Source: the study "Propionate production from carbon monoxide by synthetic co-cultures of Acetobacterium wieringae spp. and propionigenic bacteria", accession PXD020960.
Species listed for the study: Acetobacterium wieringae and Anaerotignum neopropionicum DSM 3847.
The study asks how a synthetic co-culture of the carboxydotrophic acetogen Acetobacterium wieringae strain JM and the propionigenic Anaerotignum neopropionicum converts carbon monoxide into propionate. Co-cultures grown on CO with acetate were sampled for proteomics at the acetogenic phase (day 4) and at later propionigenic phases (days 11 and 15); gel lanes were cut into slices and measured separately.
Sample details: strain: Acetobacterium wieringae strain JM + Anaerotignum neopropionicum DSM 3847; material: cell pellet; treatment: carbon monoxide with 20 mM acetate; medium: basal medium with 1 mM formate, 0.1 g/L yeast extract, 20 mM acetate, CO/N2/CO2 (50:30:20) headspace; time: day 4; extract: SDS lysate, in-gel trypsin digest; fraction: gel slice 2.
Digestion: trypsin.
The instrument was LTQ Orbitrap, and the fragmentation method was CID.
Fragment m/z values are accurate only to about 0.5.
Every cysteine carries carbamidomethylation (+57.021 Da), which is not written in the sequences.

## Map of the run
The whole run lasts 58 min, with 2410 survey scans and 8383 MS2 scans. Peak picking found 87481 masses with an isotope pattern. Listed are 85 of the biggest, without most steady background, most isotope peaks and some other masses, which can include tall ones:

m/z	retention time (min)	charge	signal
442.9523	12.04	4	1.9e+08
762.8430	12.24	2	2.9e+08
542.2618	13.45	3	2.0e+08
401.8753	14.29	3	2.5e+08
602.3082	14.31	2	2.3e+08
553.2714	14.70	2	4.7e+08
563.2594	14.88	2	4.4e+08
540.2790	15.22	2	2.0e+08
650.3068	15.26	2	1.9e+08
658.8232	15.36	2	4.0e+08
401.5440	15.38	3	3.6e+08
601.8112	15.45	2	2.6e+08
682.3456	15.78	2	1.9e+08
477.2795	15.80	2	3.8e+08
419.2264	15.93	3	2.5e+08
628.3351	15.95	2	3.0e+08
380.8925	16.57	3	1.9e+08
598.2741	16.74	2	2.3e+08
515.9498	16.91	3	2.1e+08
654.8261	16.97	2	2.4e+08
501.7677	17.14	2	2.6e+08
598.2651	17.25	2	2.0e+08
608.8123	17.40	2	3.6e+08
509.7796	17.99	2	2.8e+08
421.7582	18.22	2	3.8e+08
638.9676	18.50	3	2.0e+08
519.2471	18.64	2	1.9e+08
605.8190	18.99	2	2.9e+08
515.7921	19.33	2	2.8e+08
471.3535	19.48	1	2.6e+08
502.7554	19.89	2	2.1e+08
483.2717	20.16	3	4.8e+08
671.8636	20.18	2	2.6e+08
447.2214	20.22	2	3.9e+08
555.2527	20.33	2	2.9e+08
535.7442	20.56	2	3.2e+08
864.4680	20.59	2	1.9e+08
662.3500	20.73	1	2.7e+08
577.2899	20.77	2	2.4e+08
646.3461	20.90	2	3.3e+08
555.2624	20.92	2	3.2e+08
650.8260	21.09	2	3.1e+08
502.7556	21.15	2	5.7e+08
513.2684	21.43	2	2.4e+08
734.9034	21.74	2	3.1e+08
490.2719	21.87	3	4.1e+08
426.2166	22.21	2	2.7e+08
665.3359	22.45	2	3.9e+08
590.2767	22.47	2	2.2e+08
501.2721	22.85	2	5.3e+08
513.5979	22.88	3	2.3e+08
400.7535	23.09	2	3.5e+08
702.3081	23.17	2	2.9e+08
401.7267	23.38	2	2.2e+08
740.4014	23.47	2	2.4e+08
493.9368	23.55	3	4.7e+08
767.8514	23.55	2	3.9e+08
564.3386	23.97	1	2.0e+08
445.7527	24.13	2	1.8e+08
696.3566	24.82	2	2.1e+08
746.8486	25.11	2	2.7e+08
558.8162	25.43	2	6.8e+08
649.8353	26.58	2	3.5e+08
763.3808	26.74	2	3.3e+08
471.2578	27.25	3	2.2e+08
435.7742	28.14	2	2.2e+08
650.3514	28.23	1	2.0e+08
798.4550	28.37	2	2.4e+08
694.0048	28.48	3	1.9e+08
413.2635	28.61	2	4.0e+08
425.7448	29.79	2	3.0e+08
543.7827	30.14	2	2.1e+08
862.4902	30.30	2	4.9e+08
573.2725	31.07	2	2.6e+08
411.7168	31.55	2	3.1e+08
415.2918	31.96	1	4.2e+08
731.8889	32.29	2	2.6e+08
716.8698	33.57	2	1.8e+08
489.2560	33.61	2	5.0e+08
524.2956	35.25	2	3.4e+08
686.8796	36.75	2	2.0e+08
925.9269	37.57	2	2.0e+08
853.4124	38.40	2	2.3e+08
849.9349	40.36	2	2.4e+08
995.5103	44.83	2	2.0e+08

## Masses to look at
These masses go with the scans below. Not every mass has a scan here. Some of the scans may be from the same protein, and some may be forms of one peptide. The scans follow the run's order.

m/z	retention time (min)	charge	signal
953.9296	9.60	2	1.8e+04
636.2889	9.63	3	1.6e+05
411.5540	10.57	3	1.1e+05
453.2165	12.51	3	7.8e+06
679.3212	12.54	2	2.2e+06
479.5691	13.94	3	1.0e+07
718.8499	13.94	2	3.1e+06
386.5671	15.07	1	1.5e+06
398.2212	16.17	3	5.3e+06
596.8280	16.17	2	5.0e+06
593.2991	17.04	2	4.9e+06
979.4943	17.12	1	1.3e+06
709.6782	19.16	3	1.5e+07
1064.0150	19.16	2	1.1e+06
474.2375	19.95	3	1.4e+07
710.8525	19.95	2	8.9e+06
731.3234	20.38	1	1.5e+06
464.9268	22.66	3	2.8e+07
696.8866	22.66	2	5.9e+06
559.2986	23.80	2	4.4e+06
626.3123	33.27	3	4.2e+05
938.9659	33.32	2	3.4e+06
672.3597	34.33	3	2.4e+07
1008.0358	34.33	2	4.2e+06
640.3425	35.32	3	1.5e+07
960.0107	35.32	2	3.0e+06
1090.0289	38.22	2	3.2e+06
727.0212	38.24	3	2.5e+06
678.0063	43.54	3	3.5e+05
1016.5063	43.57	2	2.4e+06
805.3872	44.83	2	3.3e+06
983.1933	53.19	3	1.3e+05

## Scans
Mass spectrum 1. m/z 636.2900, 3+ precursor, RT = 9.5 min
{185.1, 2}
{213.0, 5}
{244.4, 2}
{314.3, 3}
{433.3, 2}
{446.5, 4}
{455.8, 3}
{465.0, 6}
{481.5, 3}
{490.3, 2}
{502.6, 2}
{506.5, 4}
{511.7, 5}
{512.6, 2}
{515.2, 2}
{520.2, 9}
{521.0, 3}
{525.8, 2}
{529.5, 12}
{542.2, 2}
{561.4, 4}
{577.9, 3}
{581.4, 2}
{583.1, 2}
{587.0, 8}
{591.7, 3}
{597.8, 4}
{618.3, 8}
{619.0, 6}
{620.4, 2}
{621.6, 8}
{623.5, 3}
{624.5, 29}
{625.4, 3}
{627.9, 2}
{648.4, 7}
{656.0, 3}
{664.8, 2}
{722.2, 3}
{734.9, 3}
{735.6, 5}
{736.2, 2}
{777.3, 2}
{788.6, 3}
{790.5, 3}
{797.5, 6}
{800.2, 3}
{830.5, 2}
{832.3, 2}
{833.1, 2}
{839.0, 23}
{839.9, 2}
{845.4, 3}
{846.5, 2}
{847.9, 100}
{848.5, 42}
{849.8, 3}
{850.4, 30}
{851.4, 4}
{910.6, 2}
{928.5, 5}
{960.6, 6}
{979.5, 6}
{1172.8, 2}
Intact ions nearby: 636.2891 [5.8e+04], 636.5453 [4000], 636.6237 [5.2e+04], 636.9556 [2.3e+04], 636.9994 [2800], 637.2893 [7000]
Suggested sequence: VITGKEDNAEDSSDSN[Deamidated]PK
Estimated confidence: 95%
Also possible: n/a
Peak annotations: 244.4 (y2), 446.5 (y4), 561.4 (y5), 648.4 (y6), 735.6 (y7), 850.4 (y8), 979.5 (y9), 490.3 (y9^2), 525.8 (y10^2), 797.5 (y15^2), 847.9 (y16^2), 314.3 (b3), 928.5 (b9), 465.0 (b9^2), 529.5 (b10^2), 1172.8 (b11), 587.0 (b11^2), 839.0 (y16-18^2), 910.6 (b9-18), 520.2 (b10-18^2), 851.4 (y8 13C)

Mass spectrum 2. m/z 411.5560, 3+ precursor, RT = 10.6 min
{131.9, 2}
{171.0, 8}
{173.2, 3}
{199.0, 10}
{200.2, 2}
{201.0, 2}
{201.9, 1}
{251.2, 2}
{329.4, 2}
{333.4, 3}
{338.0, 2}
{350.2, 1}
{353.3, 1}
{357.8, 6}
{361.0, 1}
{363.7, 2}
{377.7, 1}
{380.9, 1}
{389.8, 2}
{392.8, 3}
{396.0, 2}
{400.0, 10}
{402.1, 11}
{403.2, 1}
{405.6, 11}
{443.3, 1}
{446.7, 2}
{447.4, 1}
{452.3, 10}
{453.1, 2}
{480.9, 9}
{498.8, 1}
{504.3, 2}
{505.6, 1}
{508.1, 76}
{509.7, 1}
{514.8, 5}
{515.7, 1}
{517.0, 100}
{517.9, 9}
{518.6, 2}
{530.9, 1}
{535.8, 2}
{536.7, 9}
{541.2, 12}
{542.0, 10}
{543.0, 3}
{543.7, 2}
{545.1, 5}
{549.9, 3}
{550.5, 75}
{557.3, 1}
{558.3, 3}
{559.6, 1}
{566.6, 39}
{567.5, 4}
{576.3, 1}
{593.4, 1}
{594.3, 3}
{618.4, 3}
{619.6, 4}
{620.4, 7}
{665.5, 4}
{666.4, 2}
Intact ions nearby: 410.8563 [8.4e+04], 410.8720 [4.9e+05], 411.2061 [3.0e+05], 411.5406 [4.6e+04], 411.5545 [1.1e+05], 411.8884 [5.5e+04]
Suggested sequence: unknown

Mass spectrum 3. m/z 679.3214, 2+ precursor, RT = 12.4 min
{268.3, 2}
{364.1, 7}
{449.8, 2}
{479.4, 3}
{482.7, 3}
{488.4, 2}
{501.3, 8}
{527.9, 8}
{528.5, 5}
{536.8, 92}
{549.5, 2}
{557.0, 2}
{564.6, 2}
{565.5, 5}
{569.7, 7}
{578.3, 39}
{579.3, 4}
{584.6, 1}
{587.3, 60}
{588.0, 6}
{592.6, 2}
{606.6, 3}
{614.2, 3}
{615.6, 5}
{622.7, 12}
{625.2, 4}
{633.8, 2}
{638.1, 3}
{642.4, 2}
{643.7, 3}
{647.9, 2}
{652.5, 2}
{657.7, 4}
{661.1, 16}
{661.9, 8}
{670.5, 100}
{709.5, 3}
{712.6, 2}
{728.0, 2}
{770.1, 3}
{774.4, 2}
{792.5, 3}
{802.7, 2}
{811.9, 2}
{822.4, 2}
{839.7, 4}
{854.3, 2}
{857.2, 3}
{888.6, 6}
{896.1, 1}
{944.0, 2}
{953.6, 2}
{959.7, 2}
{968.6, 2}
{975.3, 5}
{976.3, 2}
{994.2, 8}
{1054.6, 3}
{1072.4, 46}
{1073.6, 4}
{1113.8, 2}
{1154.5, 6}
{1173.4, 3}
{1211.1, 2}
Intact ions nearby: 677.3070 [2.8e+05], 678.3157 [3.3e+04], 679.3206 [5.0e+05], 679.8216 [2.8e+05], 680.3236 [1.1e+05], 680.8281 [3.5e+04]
Suggested sequence: IATPSNCIHCGK
Estimated confidence: 99%
Also possible: n/a
Peak annotations: 364.1 (y3), 501.3 (y4), 614.2 (y5), 774.4 (y6), 975.3 (y8), 488.4 (y8^2), 1072.4 (y9), 536.8 (y9^2), 1173.4 (y10), 587.3 (y10^2), 622.7 (y11^2), 857.2 (b8), 1154.5 (b10), 670.5 (precursor-18^2)

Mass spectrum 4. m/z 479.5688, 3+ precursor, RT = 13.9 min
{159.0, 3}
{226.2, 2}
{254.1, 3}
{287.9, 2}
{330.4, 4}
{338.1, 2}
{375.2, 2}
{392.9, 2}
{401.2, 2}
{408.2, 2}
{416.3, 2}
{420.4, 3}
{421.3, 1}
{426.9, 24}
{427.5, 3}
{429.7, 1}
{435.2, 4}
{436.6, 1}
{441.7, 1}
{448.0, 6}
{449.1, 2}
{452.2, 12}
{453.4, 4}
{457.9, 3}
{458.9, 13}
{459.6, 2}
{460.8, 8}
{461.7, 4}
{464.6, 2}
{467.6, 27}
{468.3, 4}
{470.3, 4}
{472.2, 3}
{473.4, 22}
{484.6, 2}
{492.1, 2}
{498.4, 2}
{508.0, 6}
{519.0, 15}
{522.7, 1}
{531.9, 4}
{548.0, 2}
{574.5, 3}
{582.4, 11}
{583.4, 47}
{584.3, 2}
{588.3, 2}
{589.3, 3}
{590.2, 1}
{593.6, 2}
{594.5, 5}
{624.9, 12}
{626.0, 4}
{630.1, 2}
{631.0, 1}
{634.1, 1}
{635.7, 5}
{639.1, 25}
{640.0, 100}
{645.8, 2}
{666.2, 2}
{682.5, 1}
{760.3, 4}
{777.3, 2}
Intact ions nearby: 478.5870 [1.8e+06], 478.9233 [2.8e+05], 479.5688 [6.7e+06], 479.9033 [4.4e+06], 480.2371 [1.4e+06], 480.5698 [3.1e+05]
Suggested sequence: GTLEDM[Oxidation]DAEAIKK
Estimated confidence: 99%
Also possible: n/a
Peak annotations: 588.3 (y5), 330.4 (y6^2), 519.0 (y9^2), 583.4 (y10^2), 640.0 (y11^2), 426.9 (y11^3), 159.0 (b2), 452.2 (y8-18^2), 254.1 (b3-18), 760.3 (b7-18)

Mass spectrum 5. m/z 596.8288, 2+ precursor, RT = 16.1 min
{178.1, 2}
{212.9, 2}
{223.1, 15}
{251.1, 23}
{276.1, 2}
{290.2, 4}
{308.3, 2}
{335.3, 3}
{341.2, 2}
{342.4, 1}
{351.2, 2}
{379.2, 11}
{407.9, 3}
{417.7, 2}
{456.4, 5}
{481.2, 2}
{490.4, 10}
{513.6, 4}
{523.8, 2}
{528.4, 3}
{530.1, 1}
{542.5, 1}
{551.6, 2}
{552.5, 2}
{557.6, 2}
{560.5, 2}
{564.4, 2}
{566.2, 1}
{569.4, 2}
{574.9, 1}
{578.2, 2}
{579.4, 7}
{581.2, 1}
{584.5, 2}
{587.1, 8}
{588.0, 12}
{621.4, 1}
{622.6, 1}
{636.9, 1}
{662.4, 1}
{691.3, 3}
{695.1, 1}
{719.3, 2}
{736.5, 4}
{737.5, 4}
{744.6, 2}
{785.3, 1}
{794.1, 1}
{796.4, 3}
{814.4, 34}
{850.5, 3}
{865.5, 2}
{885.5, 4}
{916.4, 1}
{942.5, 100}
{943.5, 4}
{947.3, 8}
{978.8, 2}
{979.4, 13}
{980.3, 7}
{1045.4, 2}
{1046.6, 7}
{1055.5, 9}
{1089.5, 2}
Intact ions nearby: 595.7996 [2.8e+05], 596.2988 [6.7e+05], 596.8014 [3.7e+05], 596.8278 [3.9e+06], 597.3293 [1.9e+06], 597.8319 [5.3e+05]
Suggested sequence: HIGAPCTPIVK
Estimated confidence: 99%
Also possible: n/a
Peak annotations: 456.4 (y4), 814.4 (y7), 407.9 (y7^2), 885.5 (y8), 942.5 (y9), 1055.5 (y10), 528.4 (y10^2), 251.1 (b2), 379.2 (b4), 737.5 (b7), 947.3 (b9), 1046.6 (b10), 796.4 (y7-18), 290.2 (b3-18), 719.3 (b7-18), 223.1 (a2), 588.0 (precursor-18^2), 943.5 (y9 13C)

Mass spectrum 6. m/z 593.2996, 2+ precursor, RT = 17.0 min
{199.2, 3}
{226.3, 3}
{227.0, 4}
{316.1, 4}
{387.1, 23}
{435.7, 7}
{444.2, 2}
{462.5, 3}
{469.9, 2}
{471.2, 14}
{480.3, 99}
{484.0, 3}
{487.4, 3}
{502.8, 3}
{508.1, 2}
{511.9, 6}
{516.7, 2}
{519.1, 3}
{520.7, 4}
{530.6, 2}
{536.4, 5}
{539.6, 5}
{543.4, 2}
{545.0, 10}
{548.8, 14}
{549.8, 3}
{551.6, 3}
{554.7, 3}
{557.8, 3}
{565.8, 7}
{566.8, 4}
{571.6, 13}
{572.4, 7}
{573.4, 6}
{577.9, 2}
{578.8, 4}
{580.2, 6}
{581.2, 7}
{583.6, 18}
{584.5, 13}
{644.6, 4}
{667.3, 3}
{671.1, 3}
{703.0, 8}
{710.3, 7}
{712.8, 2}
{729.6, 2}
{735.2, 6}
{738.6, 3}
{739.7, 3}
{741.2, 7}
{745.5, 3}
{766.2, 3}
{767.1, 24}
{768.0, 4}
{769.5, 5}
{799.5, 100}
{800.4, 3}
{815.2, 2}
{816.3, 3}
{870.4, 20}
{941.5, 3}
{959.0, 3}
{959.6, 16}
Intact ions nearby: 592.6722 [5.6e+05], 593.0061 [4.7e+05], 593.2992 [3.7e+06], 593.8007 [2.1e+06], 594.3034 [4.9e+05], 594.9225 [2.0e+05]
Suggested sequence: LLCPERTPEA
Estimated confidence: 95%
Also possible: n/a
Peak annotations: 316.1 (y3), 799.5 (y7), 959.6 (y8), 480.3 (y8^2), 387.1 (b3), 769.5 (b6), 870.4 (b7), 548.8 (b9^2), 941.5 (y8-18), 471.2 (y8-18^2), 199.2 (a2), 800.4 (y7 13C)

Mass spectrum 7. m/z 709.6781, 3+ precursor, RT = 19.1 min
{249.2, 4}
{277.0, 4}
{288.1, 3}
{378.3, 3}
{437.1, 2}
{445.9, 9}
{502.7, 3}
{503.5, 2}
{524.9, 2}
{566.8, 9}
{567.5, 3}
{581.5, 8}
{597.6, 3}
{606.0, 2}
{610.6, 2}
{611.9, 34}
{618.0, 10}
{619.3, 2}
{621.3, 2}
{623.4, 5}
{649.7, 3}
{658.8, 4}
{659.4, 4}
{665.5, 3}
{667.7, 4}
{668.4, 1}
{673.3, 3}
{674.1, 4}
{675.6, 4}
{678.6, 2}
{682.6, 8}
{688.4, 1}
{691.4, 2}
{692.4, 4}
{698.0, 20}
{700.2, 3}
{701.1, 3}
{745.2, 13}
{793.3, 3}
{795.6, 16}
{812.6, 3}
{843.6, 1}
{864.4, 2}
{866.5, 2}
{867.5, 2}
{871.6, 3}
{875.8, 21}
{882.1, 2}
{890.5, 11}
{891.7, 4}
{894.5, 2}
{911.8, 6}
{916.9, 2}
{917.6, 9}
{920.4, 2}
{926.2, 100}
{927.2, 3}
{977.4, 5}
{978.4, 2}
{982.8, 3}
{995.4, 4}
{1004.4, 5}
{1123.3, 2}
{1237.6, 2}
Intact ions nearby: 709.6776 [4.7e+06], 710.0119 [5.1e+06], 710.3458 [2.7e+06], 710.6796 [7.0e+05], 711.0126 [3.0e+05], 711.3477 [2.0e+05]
Suggested sequence: YLTCTGDAIKNPQTM[Oxidation]EIR
Estimated confidence: 99%
Also possible: n/a
Peak annotations: 288.1 (y2), 890.5 (y7), 445.9 (y7^2), 1004.4 (y8), 502.7 (y8^2), 566.8 (y9^2), 623.4 (y10^2), 745.2 (y13^2), 795.6 (y14^2), 875.8 (y15^2), 926.2 (y16^2), 618.0 (y16^3), 982.8 (y17^2), 277.0 (b2), 995.4 (b9), 1237.6 (b11), 667.7 (b12^2), 611.9 (y16-18^3), 864.4 (b8-18), 249.2 (a2)

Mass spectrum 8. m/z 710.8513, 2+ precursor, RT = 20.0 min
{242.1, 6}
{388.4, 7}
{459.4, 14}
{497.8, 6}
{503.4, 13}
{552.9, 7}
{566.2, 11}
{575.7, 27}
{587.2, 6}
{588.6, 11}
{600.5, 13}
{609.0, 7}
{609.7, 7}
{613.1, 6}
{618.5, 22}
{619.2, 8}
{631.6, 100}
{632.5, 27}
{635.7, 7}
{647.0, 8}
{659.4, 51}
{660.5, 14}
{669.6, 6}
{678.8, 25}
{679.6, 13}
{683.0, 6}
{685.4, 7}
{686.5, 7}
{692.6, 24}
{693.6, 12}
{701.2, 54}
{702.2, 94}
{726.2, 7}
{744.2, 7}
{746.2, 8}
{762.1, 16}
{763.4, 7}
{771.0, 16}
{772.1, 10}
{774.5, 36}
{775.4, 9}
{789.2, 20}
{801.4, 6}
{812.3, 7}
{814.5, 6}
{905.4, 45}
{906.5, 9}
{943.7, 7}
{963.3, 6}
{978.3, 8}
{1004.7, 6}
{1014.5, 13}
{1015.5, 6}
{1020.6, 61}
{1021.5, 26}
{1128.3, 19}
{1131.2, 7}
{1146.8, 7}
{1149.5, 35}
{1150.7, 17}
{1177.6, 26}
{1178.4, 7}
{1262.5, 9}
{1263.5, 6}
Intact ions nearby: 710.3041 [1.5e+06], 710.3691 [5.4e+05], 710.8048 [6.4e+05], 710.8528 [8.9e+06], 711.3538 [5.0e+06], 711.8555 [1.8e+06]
Compared with scan 4, this peptide measures about 16.00 Da lighter. Recurring here: that scan's y5. Moved by the same mass, divided by the ion's charge: scan 4's y10^2 to 575.7, y11^2 to 631.6.
Suggested sequence: GTLEDMDAEAIKK
Estimated confidence: 99%
Also possible: n/a
Peak annotations: 388.4 (y3), 459.4 (y4), 588.6 (y5), 659.4 (y6), 774.5 (y7), 905.4 (y8), 1020.6 (y9), 1149.5 (y10), 575.7 (y10^2), 1262.5 (y11), 631.6 (y11^2), 762.1 (b7), 744.2 (b7-18), 1128.3 (b11-18), 702.2 (precursor-18^2), 660.5 (y6 13C), 775.4 (y7 13C), 906.5 (y8 13C), 1021.5 (y9 13C), 1150.7 (y10 13C), 1263.5 (y11 13C)

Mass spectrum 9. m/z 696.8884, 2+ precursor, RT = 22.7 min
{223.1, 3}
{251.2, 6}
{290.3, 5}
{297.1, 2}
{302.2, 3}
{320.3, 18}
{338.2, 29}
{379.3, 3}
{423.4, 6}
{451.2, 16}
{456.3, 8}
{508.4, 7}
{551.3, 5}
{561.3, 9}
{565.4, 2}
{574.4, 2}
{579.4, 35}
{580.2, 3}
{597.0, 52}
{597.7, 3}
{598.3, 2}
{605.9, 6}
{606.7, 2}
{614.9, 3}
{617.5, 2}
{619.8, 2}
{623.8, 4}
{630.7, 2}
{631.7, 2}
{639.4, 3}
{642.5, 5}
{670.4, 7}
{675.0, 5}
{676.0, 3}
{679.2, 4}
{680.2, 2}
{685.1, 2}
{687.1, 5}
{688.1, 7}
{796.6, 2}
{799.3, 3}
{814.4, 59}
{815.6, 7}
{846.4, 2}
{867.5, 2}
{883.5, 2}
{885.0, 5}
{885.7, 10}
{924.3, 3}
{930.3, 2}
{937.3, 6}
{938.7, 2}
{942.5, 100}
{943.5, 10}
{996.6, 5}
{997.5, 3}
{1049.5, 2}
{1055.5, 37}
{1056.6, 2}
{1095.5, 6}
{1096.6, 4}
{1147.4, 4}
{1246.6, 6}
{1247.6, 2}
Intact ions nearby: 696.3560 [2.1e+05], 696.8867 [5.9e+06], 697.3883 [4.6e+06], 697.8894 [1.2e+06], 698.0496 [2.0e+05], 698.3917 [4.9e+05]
Relative to scan 5, the neutral mass is about 200.12 Da heavier. Shared peaks include scan 5's y4, y7, y9 and y10. Shifted by that mass: that scan's b2 to 451.2 (b4 here), b4 to 579.4 (b6 here), b7 to 937.3 (b9 here), b10 to 1246.6 (b12 here).
Suggested sequence: SLHIGAPCTPIVK
Estimated confidence: 99%
Also possible: n/a
Peak annotations: 456.3 (y4), 814.4 (y7), 942.5 (y9), 1055.5 (y10), 597.0 (y11^2), 338.2 (b3), 451.2 (b4), 508.4 (b5), 579.4 (b6), 937.3 (b9), 1246.6 (b12), 867.5 (y8-18), 320.3 (b3-18), 561.3 (b6-18), 580.2 (b6 13C), 815.6 (y7 13C), 943.5 (y9 13C), 1056.6 (y10 13C), 1247.6 (b12 13C)

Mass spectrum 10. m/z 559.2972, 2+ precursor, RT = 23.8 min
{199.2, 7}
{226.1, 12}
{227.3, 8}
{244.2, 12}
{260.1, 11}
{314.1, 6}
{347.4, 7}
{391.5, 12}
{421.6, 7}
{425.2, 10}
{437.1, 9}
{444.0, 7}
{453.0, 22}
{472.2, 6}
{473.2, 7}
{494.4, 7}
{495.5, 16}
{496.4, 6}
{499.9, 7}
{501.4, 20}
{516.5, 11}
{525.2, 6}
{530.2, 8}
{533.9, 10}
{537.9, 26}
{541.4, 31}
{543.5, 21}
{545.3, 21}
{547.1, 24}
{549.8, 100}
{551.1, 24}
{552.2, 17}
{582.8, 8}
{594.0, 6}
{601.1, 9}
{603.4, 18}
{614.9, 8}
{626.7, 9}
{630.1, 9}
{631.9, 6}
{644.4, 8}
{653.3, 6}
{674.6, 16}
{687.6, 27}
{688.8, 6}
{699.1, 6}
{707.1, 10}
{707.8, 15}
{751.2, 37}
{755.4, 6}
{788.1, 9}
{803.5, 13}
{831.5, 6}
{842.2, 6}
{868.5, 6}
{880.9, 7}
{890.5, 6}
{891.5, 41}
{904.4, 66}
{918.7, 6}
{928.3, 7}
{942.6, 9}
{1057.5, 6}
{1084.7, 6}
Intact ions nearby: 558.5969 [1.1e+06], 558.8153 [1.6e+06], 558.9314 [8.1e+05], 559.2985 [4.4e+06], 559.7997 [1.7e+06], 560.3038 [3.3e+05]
Suggested sequence: not identified

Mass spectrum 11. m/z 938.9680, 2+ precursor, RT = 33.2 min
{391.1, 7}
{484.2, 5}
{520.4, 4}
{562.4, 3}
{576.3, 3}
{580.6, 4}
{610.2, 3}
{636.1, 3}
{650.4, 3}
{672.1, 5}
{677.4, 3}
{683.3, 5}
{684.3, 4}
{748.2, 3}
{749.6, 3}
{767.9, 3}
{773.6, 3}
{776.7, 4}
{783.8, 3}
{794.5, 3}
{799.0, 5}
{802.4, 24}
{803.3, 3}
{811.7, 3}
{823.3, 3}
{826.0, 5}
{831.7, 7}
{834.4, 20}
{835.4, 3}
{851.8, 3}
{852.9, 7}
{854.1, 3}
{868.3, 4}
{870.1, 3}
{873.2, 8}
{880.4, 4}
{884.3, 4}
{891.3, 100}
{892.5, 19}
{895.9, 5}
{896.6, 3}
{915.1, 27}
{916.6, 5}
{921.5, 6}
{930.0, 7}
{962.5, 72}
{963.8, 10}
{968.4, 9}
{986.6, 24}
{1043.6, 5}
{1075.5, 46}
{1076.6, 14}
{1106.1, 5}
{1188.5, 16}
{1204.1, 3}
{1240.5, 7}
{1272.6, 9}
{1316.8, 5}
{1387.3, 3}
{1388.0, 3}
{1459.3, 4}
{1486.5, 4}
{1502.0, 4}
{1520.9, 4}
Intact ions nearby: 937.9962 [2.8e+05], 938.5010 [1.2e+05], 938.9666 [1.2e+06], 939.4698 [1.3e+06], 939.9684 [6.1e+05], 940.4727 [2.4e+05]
Suggested sequence: IGGGEFQIIAGPCSVESR
Estimated confidence: 99%
Also possible: n/a
Peak annotations: 391.1 (y3), 834.4 (y7), 891.3 (y8), 962.5 (y9), 1075.5 (y10), 1188.5 (y11), 1316.8 (y12), 802.4 (b8), 986.6 (b10), 1043.6 (b11), 968.4 (b10-18), 1272.6 (a13), 873.2 (y8-18 or y17-18^2), 930.0 (precursor-18^2), 803.3 (b8 13C), 835.4 (y7 13C), 1076.6 (y10 13C)

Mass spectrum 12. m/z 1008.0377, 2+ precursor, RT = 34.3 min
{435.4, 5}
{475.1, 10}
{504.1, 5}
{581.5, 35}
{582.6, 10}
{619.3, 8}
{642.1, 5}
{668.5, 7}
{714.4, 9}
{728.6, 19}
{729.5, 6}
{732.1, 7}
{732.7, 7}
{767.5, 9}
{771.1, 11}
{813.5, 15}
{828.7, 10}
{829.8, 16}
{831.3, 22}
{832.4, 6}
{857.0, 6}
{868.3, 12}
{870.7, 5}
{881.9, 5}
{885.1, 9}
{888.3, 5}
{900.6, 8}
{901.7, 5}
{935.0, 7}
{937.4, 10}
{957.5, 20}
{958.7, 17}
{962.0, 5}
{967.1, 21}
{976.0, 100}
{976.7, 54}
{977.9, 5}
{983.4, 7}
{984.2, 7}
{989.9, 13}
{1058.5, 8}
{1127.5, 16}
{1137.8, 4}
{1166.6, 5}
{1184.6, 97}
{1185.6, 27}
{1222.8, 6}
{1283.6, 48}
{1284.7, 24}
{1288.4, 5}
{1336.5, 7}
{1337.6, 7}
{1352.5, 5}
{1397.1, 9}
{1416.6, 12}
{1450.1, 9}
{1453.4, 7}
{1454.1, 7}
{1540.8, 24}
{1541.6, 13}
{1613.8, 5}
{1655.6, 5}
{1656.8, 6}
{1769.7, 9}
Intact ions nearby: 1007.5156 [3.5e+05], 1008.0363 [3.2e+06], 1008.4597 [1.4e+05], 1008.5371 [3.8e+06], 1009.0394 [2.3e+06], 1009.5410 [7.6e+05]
Suggested sequence: M[Oxidation]VLDSGIVGLGGATFPTHVK
Estimated confidence: 99%
Also possible: n/a
Peak annotations: 581.5 (y5), 728.6 (y6), 900.6 (y8), 957.5 (y9), 1127.5 (y11), 1184.6 (y12), 1283.6 (y13), 1540.8 (y16), 771.1 (y16^2), 828.7 (y17^2), 885.1 (y18^2), 475.1 (b4), 619.3 (b6), 831.3 (b8), 888.3 (b9), 1058.5 (b11), 1769.7 (b18), 1166.6 (y12-18), 714.4 (b7-18), 813.5 (b8-18), 983.4 (b10-18), 1416.6 (b15-18), 582.6 (y5 13C), 729.5 (y6 13C), 832.4 (b8 13C), 901.7 (y8 13C), 1185.6 (y12 13C), 1284.7 (y13 13C), 1541.6 (y16 13C)

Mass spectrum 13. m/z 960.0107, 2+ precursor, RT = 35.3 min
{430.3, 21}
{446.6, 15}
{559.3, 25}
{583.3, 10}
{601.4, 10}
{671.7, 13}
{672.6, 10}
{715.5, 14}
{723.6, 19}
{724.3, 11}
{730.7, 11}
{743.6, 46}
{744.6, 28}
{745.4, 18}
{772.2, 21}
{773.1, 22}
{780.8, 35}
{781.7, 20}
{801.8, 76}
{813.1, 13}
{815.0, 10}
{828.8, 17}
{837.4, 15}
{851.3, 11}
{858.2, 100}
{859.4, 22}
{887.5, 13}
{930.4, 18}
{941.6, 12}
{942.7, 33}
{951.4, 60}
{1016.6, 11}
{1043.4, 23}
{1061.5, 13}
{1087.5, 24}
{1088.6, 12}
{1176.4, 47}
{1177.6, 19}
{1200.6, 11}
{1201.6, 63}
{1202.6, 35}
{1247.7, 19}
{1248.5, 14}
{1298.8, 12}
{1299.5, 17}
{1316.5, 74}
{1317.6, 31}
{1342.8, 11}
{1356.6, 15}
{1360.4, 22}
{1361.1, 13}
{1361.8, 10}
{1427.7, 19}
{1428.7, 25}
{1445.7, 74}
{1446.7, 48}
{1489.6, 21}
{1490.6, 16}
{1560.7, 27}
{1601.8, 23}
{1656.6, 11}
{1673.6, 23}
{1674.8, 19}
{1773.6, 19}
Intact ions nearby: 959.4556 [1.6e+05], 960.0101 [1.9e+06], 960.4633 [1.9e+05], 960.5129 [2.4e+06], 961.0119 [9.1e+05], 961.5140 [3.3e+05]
Suggested sequence: GFIGVEDNKTDAIEALVK
Estimated confidence: 99%
Also possible: n/a
Peak annotations: 430.3 (y4), 559.3 (y5), 1087.5 (y10), 1201.6 (y11), 601.4 (y11^2), 1316.5 (y12), 1445.7 (y13), 723.6 (y13^2), 1601.8 (y15), 801.8 (y15^2), 1061.5 (b10), 1176.4 (b11), 1489.6 (b14), 1560.7 (b15), 780.8 (b15^2), 1673.6 (b16), 837.4 (b16^2), 1043.4 (b10-18), 858.2 (y8 or y16^2), 1088.6 (y10 13C), 1177.6 (b11 13C), 1202.6 (y11 13C), 1317.6 (y12 13C), 1446.7 (y13 13C), 1490.6 (b14 13C), 1674.8 (b16 13C)

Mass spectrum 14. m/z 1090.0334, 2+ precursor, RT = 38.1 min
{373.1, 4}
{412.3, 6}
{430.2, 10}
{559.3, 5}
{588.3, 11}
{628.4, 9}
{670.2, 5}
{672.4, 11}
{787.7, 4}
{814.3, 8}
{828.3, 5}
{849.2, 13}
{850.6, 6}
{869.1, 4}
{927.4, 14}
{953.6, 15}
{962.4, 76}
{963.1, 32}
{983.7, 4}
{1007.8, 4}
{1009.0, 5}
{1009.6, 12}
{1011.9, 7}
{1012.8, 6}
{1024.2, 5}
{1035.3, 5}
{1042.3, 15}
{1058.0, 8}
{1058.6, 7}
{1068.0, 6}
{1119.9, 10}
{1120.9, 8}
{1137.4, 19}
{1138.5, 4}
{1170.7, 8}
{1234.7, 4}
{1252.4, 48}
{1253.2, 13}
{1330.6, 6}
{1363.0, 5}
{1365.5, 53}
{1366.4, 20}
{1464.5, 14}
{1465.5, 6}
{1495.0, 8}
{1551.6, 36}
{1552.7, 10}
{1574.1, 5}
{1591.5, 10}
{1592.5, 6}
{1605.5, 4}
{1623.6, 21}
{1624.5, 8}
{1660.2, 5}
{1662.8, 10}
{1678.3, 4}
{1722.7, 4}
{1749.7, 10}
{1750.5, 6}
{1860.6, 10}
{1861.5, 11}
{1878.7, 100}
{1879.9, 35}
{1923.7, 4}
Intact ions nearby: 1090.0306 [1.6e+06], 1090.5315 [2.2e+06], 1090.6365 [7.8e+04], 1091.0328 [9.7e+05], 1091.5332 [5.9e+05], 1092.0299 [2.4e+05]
Suggested sequence: VGVPFQSVIDQCGGFSAEPGK
Estimated confidence: 99%
Also possible: n/a
Peak annotations: 430.2 (y4), 588.3 (y6), 849.2 (y9), 1137.4 (y11), 1252.4 (y12), 1365.5 (y13), 1464.5 (y14), 1551.6 (y15), 1923.7 (y18), 962.4 (y18^2), 1011.9 (y19^2), 814.3 (b8), 927.4 (b9), 1042.3 (b10), 1170.7 (b11), 1330.6 (b12), 1591.5 (b15), 1749.7 (b17), 1878.7 (b18), 953.6 (y18-18^2), 1860.6 (b18-18), 1138.5 (y11 13C), 1253.2 (y12 13C), 1366.4 (y13 13C), 1465.5 (y14 13C), 1552.7 (y15 13C), 1592.5 (b15 13C), 1750.5 (b17 13C), 1861.5 (b18-18 13C), 1879.9 (b18 13C)

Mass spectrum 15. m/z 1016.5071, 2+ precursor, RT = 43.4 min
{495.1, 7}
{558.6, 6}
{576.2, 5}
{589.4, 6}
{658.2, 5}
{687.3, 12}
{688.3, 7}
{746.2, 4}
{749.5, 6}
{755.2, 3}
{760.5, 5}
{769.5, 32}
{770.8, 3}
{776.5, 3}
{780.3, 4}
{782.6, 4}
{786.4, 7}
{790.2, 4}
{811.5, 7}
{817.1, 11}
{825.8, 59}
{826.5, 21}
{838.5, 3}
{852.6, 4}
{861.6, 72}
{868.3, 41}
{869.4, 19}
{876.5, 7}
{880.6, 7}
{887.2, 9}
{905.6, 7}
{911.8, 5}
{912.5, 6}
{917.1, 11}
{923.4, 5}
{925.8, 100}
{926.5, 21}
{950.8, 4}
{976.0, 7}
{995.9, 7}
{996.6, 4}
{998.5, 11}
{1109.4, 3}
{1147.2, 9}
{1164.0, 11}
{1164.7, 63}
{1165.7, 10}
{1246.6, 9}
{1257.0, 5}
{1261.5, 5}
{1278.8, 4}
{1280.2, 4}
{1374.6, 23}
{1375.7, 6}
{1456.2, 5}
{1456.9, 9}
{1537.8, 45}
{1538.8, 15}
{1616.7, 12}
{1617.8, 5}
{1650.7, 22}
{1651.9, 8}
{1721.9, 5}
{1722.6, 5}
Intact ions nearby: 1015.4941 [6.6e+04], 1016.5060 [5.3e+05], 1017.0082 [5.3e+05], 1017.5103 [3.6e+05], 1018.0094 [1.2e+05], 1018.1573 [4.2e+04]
Suggested sequence: CVGVCPIHLQPLYIAEY
Estimated confidence: 99%
Also possible: n/a
Peak annotations: 495.1 (y4), 658.2 (y5), 868.3 (y7), 996.6 (y8), 1109.4 (y9), 1246.6 (y10), 1456.9 (y12), 1616.7 (y13), 887.2 (y15^2), 576.2 (b5), 786.4 (b7), 923.4 (b8), 1164.7 (b10), 1261.5 (b11), 1374.6 (b12), 1537.8 (b13), 769.5 (b13^2), 1650.7 (b14), 825.8 (b14^2), 1721.9 (b15), 861.6 (b15^2), 925.8 (b16^2), 869.4 (y7 13C), 1165.7 (b10 13C), 1375.7 (b12 13C), 1538.8 (b13 13C), 1617.8 (y13 13C), 1651.9 (b14 13C)

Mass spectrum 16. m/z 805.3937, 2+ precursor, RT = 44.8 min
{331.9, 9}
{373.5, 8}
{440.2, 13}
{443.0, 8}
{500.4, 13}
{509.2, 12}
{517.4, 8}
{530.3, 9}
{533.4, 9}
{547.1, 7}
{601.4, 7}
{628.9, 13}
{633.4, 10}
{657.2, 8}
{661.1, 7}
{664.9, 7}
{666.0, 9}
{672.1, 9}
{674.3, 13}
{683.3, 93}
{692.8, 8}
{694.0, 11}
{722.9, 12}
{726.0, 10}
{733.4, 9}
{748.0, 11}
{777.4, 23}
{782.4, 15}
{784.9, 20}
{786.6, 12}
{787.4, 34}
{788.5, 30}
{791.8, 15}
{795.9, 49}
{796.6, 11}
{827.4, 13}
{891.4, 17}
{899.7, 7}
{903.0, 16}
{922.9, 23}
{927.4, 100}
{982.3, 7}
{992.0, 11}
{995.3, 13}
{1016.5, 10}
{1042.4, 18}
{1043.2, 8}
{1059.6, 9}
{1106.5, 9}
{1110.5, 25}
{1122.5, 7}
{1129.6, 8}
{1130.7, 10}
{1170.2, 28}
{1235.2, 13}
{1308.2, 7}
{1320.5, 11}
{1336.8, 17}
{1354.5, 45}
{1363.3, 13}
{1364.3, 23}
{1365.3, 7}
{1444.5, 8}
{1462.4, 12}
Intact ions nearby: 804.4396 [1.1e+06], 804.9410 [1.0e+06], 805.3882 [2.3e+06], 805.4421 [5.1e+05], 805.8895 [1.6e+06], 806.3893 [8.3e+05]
Relative to scan 14, this peptide measures about 569.28 Da lighter. Recurring here: that scan's b9 and b10. Moved by the same mass: that scan's y12 to 683.3 (y6 here), y15 to 982.3 (y9 here), y18 to 1354.5 (y12 here).
Suggested sequence: VGVPFQSVIDQCGGF
Estimated confidence: 99%
Also possible: n/a
Peak annotations: 440.2 (y4), 683.3 (y6), 982.3 (y9), 1110.5 (y10), 1354.5 (y12), 500.4 (b5), 927.4 (b9), 1042.4 (b10), 1444.5 (b14), 666.0 (y6-17), 1043.2 (b10 13C)

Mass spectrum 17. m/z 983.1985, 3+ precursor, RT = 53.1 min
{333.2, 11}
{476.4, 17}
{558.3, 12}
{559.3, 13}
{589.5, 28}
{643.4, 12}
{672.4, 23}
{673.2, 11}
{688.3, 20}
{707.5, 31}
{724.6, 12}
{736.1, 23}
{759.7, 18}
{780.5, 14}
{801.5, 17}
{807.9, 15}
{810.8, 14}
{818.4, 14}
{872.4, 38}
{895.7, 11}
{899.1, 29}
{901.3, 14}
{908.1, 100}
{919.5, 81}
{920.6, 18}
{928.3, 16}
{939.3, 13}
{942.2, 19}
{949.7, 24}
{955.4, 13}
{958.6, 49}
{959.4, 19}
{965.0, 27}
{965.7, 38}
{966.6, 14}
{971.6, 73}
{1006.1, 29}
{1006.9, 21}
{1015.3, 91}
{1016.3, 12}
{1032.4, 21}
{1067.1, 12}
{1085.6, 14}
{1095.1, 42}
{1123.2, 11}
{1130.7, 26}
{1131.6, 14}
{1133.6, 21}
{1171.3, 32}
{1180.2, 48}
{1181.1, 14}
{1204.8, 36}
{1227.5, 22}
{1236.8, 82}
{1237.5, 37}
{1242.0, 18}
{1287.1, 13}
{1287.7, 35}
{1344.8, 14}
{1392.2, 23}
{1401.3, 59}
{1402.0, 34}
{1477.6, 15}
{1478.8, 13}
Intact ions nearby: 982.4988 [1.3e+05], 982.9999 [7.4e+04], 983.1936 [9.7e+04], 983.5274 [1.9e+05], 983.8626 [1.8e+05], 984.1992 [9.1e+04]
Suggested sequence: RLPPFFAIPTTAGTGSEATICAVITDLK
Estimated confidence: 99%
Also possible: n/a
Peak annotations: 476.4 (y4), 589.5 (y5), 688.3 (y6), 759.7 (y7), 919.5 (y8), 1133.6 (y10), 1204.8 (y11), 818.4 (y16^2), 955.4 (y19^2), 736.1 (b14^2), 807.9 (b16^2), 872.4 (b17^2), 908.1 (b18^2), 958.6 (b19^2), 1015.3 (b20^2), 1095.1 (b21^2), 1130.7 (b22^2), 1180.2 (b23^2), 1236.8 (b24^2), 1287.1 (b25^2), 1344.8 (b26^2), 1401.3 (b27^2), 895.7 (y18-18^2), 899.1 (b18-18^2), 949.7 (b19-18^2), 1171.3 (b23-18^2), 801.5 (a7), 920.6 (y8 13C)

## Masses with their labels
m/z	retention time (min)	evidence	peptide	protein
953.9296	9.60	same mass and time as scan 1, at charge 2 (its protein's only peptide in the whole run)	VITGKEDNAEDSSDSN[Deamidated]PK	Uncharacterized protein (A0ABY6HJS8) (rests on one peptide)
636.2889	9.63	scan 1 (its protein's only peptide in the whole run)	VITGKEDNAEDSSDSN[Deamidated]PK	Uncharacterized protein (A0ABY6HJS8) (rests on one peptide)
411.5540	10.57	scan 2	unknown	-
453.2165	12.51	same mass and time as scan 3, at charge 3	IATPSNCIHCGK	Ion-translocating oxidoreductase complex subunit C (A0A1F2PI88)
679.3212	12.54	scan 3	IATPSNCIHCGK	Ion-translocating oxidoreductase complex subunit C (A0A1F2PI88)
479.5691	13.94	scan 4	GTLEDM[Oxidation]DAEAIKK	Ion-translocating oxidoreductase complex subunit C (A0A1F2PI88)
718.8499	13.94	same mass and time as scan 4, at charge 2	GTLEDM[Oxidation]DAEAIKK	Ion-translocating oxidoreductase complex subunit C (A0A1F2PI88)
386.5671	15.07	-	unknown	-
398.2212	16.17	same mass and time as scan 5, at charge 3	HIGAPCTPIVK	Ion-translocating oxidoreductase complex subunit C (A0A1F2PI88)
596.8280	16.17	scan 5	HIGAPCTPIVK	Ion-translocating oxidoreductase complex subunit C (A0A1F2PI88)
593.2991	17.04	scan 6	LLCPERTPEA	Iron-containing alcohol dehydrogenase (A0A5D0WJK2)
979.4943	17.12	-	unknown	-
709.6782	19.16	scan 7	YLTCTGDAIKNPQTM[Oxidation]EIR	Ion-translocating oxidoreductase complex subunit C (A0A1F2PI88)
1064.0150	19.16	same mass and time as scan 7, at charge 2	YLTCTGDAIKNPQTM[Oxidation]EIR	Ion-translocating oxidoreductase complex subunit C (A0A1F2PI88)
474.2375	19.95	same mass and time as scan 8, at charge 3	GTLEDMDAEAIKK	Ion-translocating oxidoreductase complex subunit C (A0A1F2PI88)
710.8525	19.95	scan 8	GTLEDMDAEAIKK	Ion-translocating oxidoreductase complex subunit C (A0A1F2PI88)
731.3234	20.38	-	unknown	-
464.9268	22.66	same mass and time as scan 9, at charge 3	SLHIGAPCTPIVK	Ion-translocating oxidoreductase complex subunit C (A0A1F2PI88)
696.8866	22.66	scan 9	SLHIGAPCTPIVK	Ion-translocating oxidoreductase complex subunit C (A0A1F2PI88)
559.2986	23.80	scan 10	unknown	-
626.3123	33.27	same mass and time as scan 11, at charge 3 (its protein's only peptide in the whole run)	IGGGEFQIIAGPCSVESR	aroF (rests on one peptide)
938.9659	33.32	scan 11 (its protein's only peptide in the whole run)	IGGGEFQIIAGPCSVESR	aroF (rests on one peptide)
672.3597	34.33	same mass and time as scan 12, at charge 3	M[Oxidation]VLDSGIVGLGGATFPTHVK	Ion-translocating oxidoreductase complex subunit C (A0A1F2PI88)
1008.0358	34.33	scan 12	M[Oxidation]VLDSGIVGLGGATFPTHVK	Ion-translocating oxidoreductase complex subunit C (A0A1F2PI88)
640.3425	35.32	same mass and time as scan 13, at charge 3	GFIGVEDNKTDAIEALVK	Ion-translocating oxidoreductase complex subunit C (A0A1F2PI88)
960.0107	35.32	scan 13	GFIGVEDNKTDAIEALVK	Ion-translocating oxidoreductase complex subunit C (A0A1F2PI88)
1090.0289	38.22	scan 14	VGVPFQSVIDQCGGFSAEPGK	Ion-translocating oxidoreductase complex subunit C (A0A1F2PI88)
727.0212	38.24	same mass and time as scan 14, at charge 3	VGVPFQSVIDQCGGFSAEPGK	Ion-translocating oxidoreductase complex subunit C (A0A1F2PI88)
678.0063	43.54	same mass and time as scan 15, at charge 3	CVGVCPIHLQPLYIAEY	Ion-translocating oxidoreductase complex subunit C (A0A1F2PI88)
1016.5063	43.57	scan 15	CVGVCPIHLQPLYIAEY	Ion-translocating oxidoreductase complex subunit C (A0A1F2PI88)
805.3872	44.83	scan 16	VGVPFQSVIDQCGGF	Ion-translocating oxidoreductase complex subunit C (A0A1F2PI88)
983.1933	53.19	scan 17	RLPPFFAIPTTAGTGSEATICAVITDLK	Iron-containing alcohol dehydrogenase (A0A5D0WJK2)

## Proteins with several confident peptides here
- Scans 3, 4, 5, 7, 8, 9, 12, 13, 14, 15 and 16: 10 peptides of Ion-translocating oxidoreductase complex subunit C (rnfC_2, A0A1F2PI88). These scans cover residues 40-52, 117-149, 202-219, 289-327 and 363-391 of its 443 residues.
- Scans 6 and 17: 2 peptides of Iron-containing alcohol dehydrogenase (FXB42_12790, A0A5D0WJK2). These scans cover residues 151-178 and 402-411 of its 411 residues.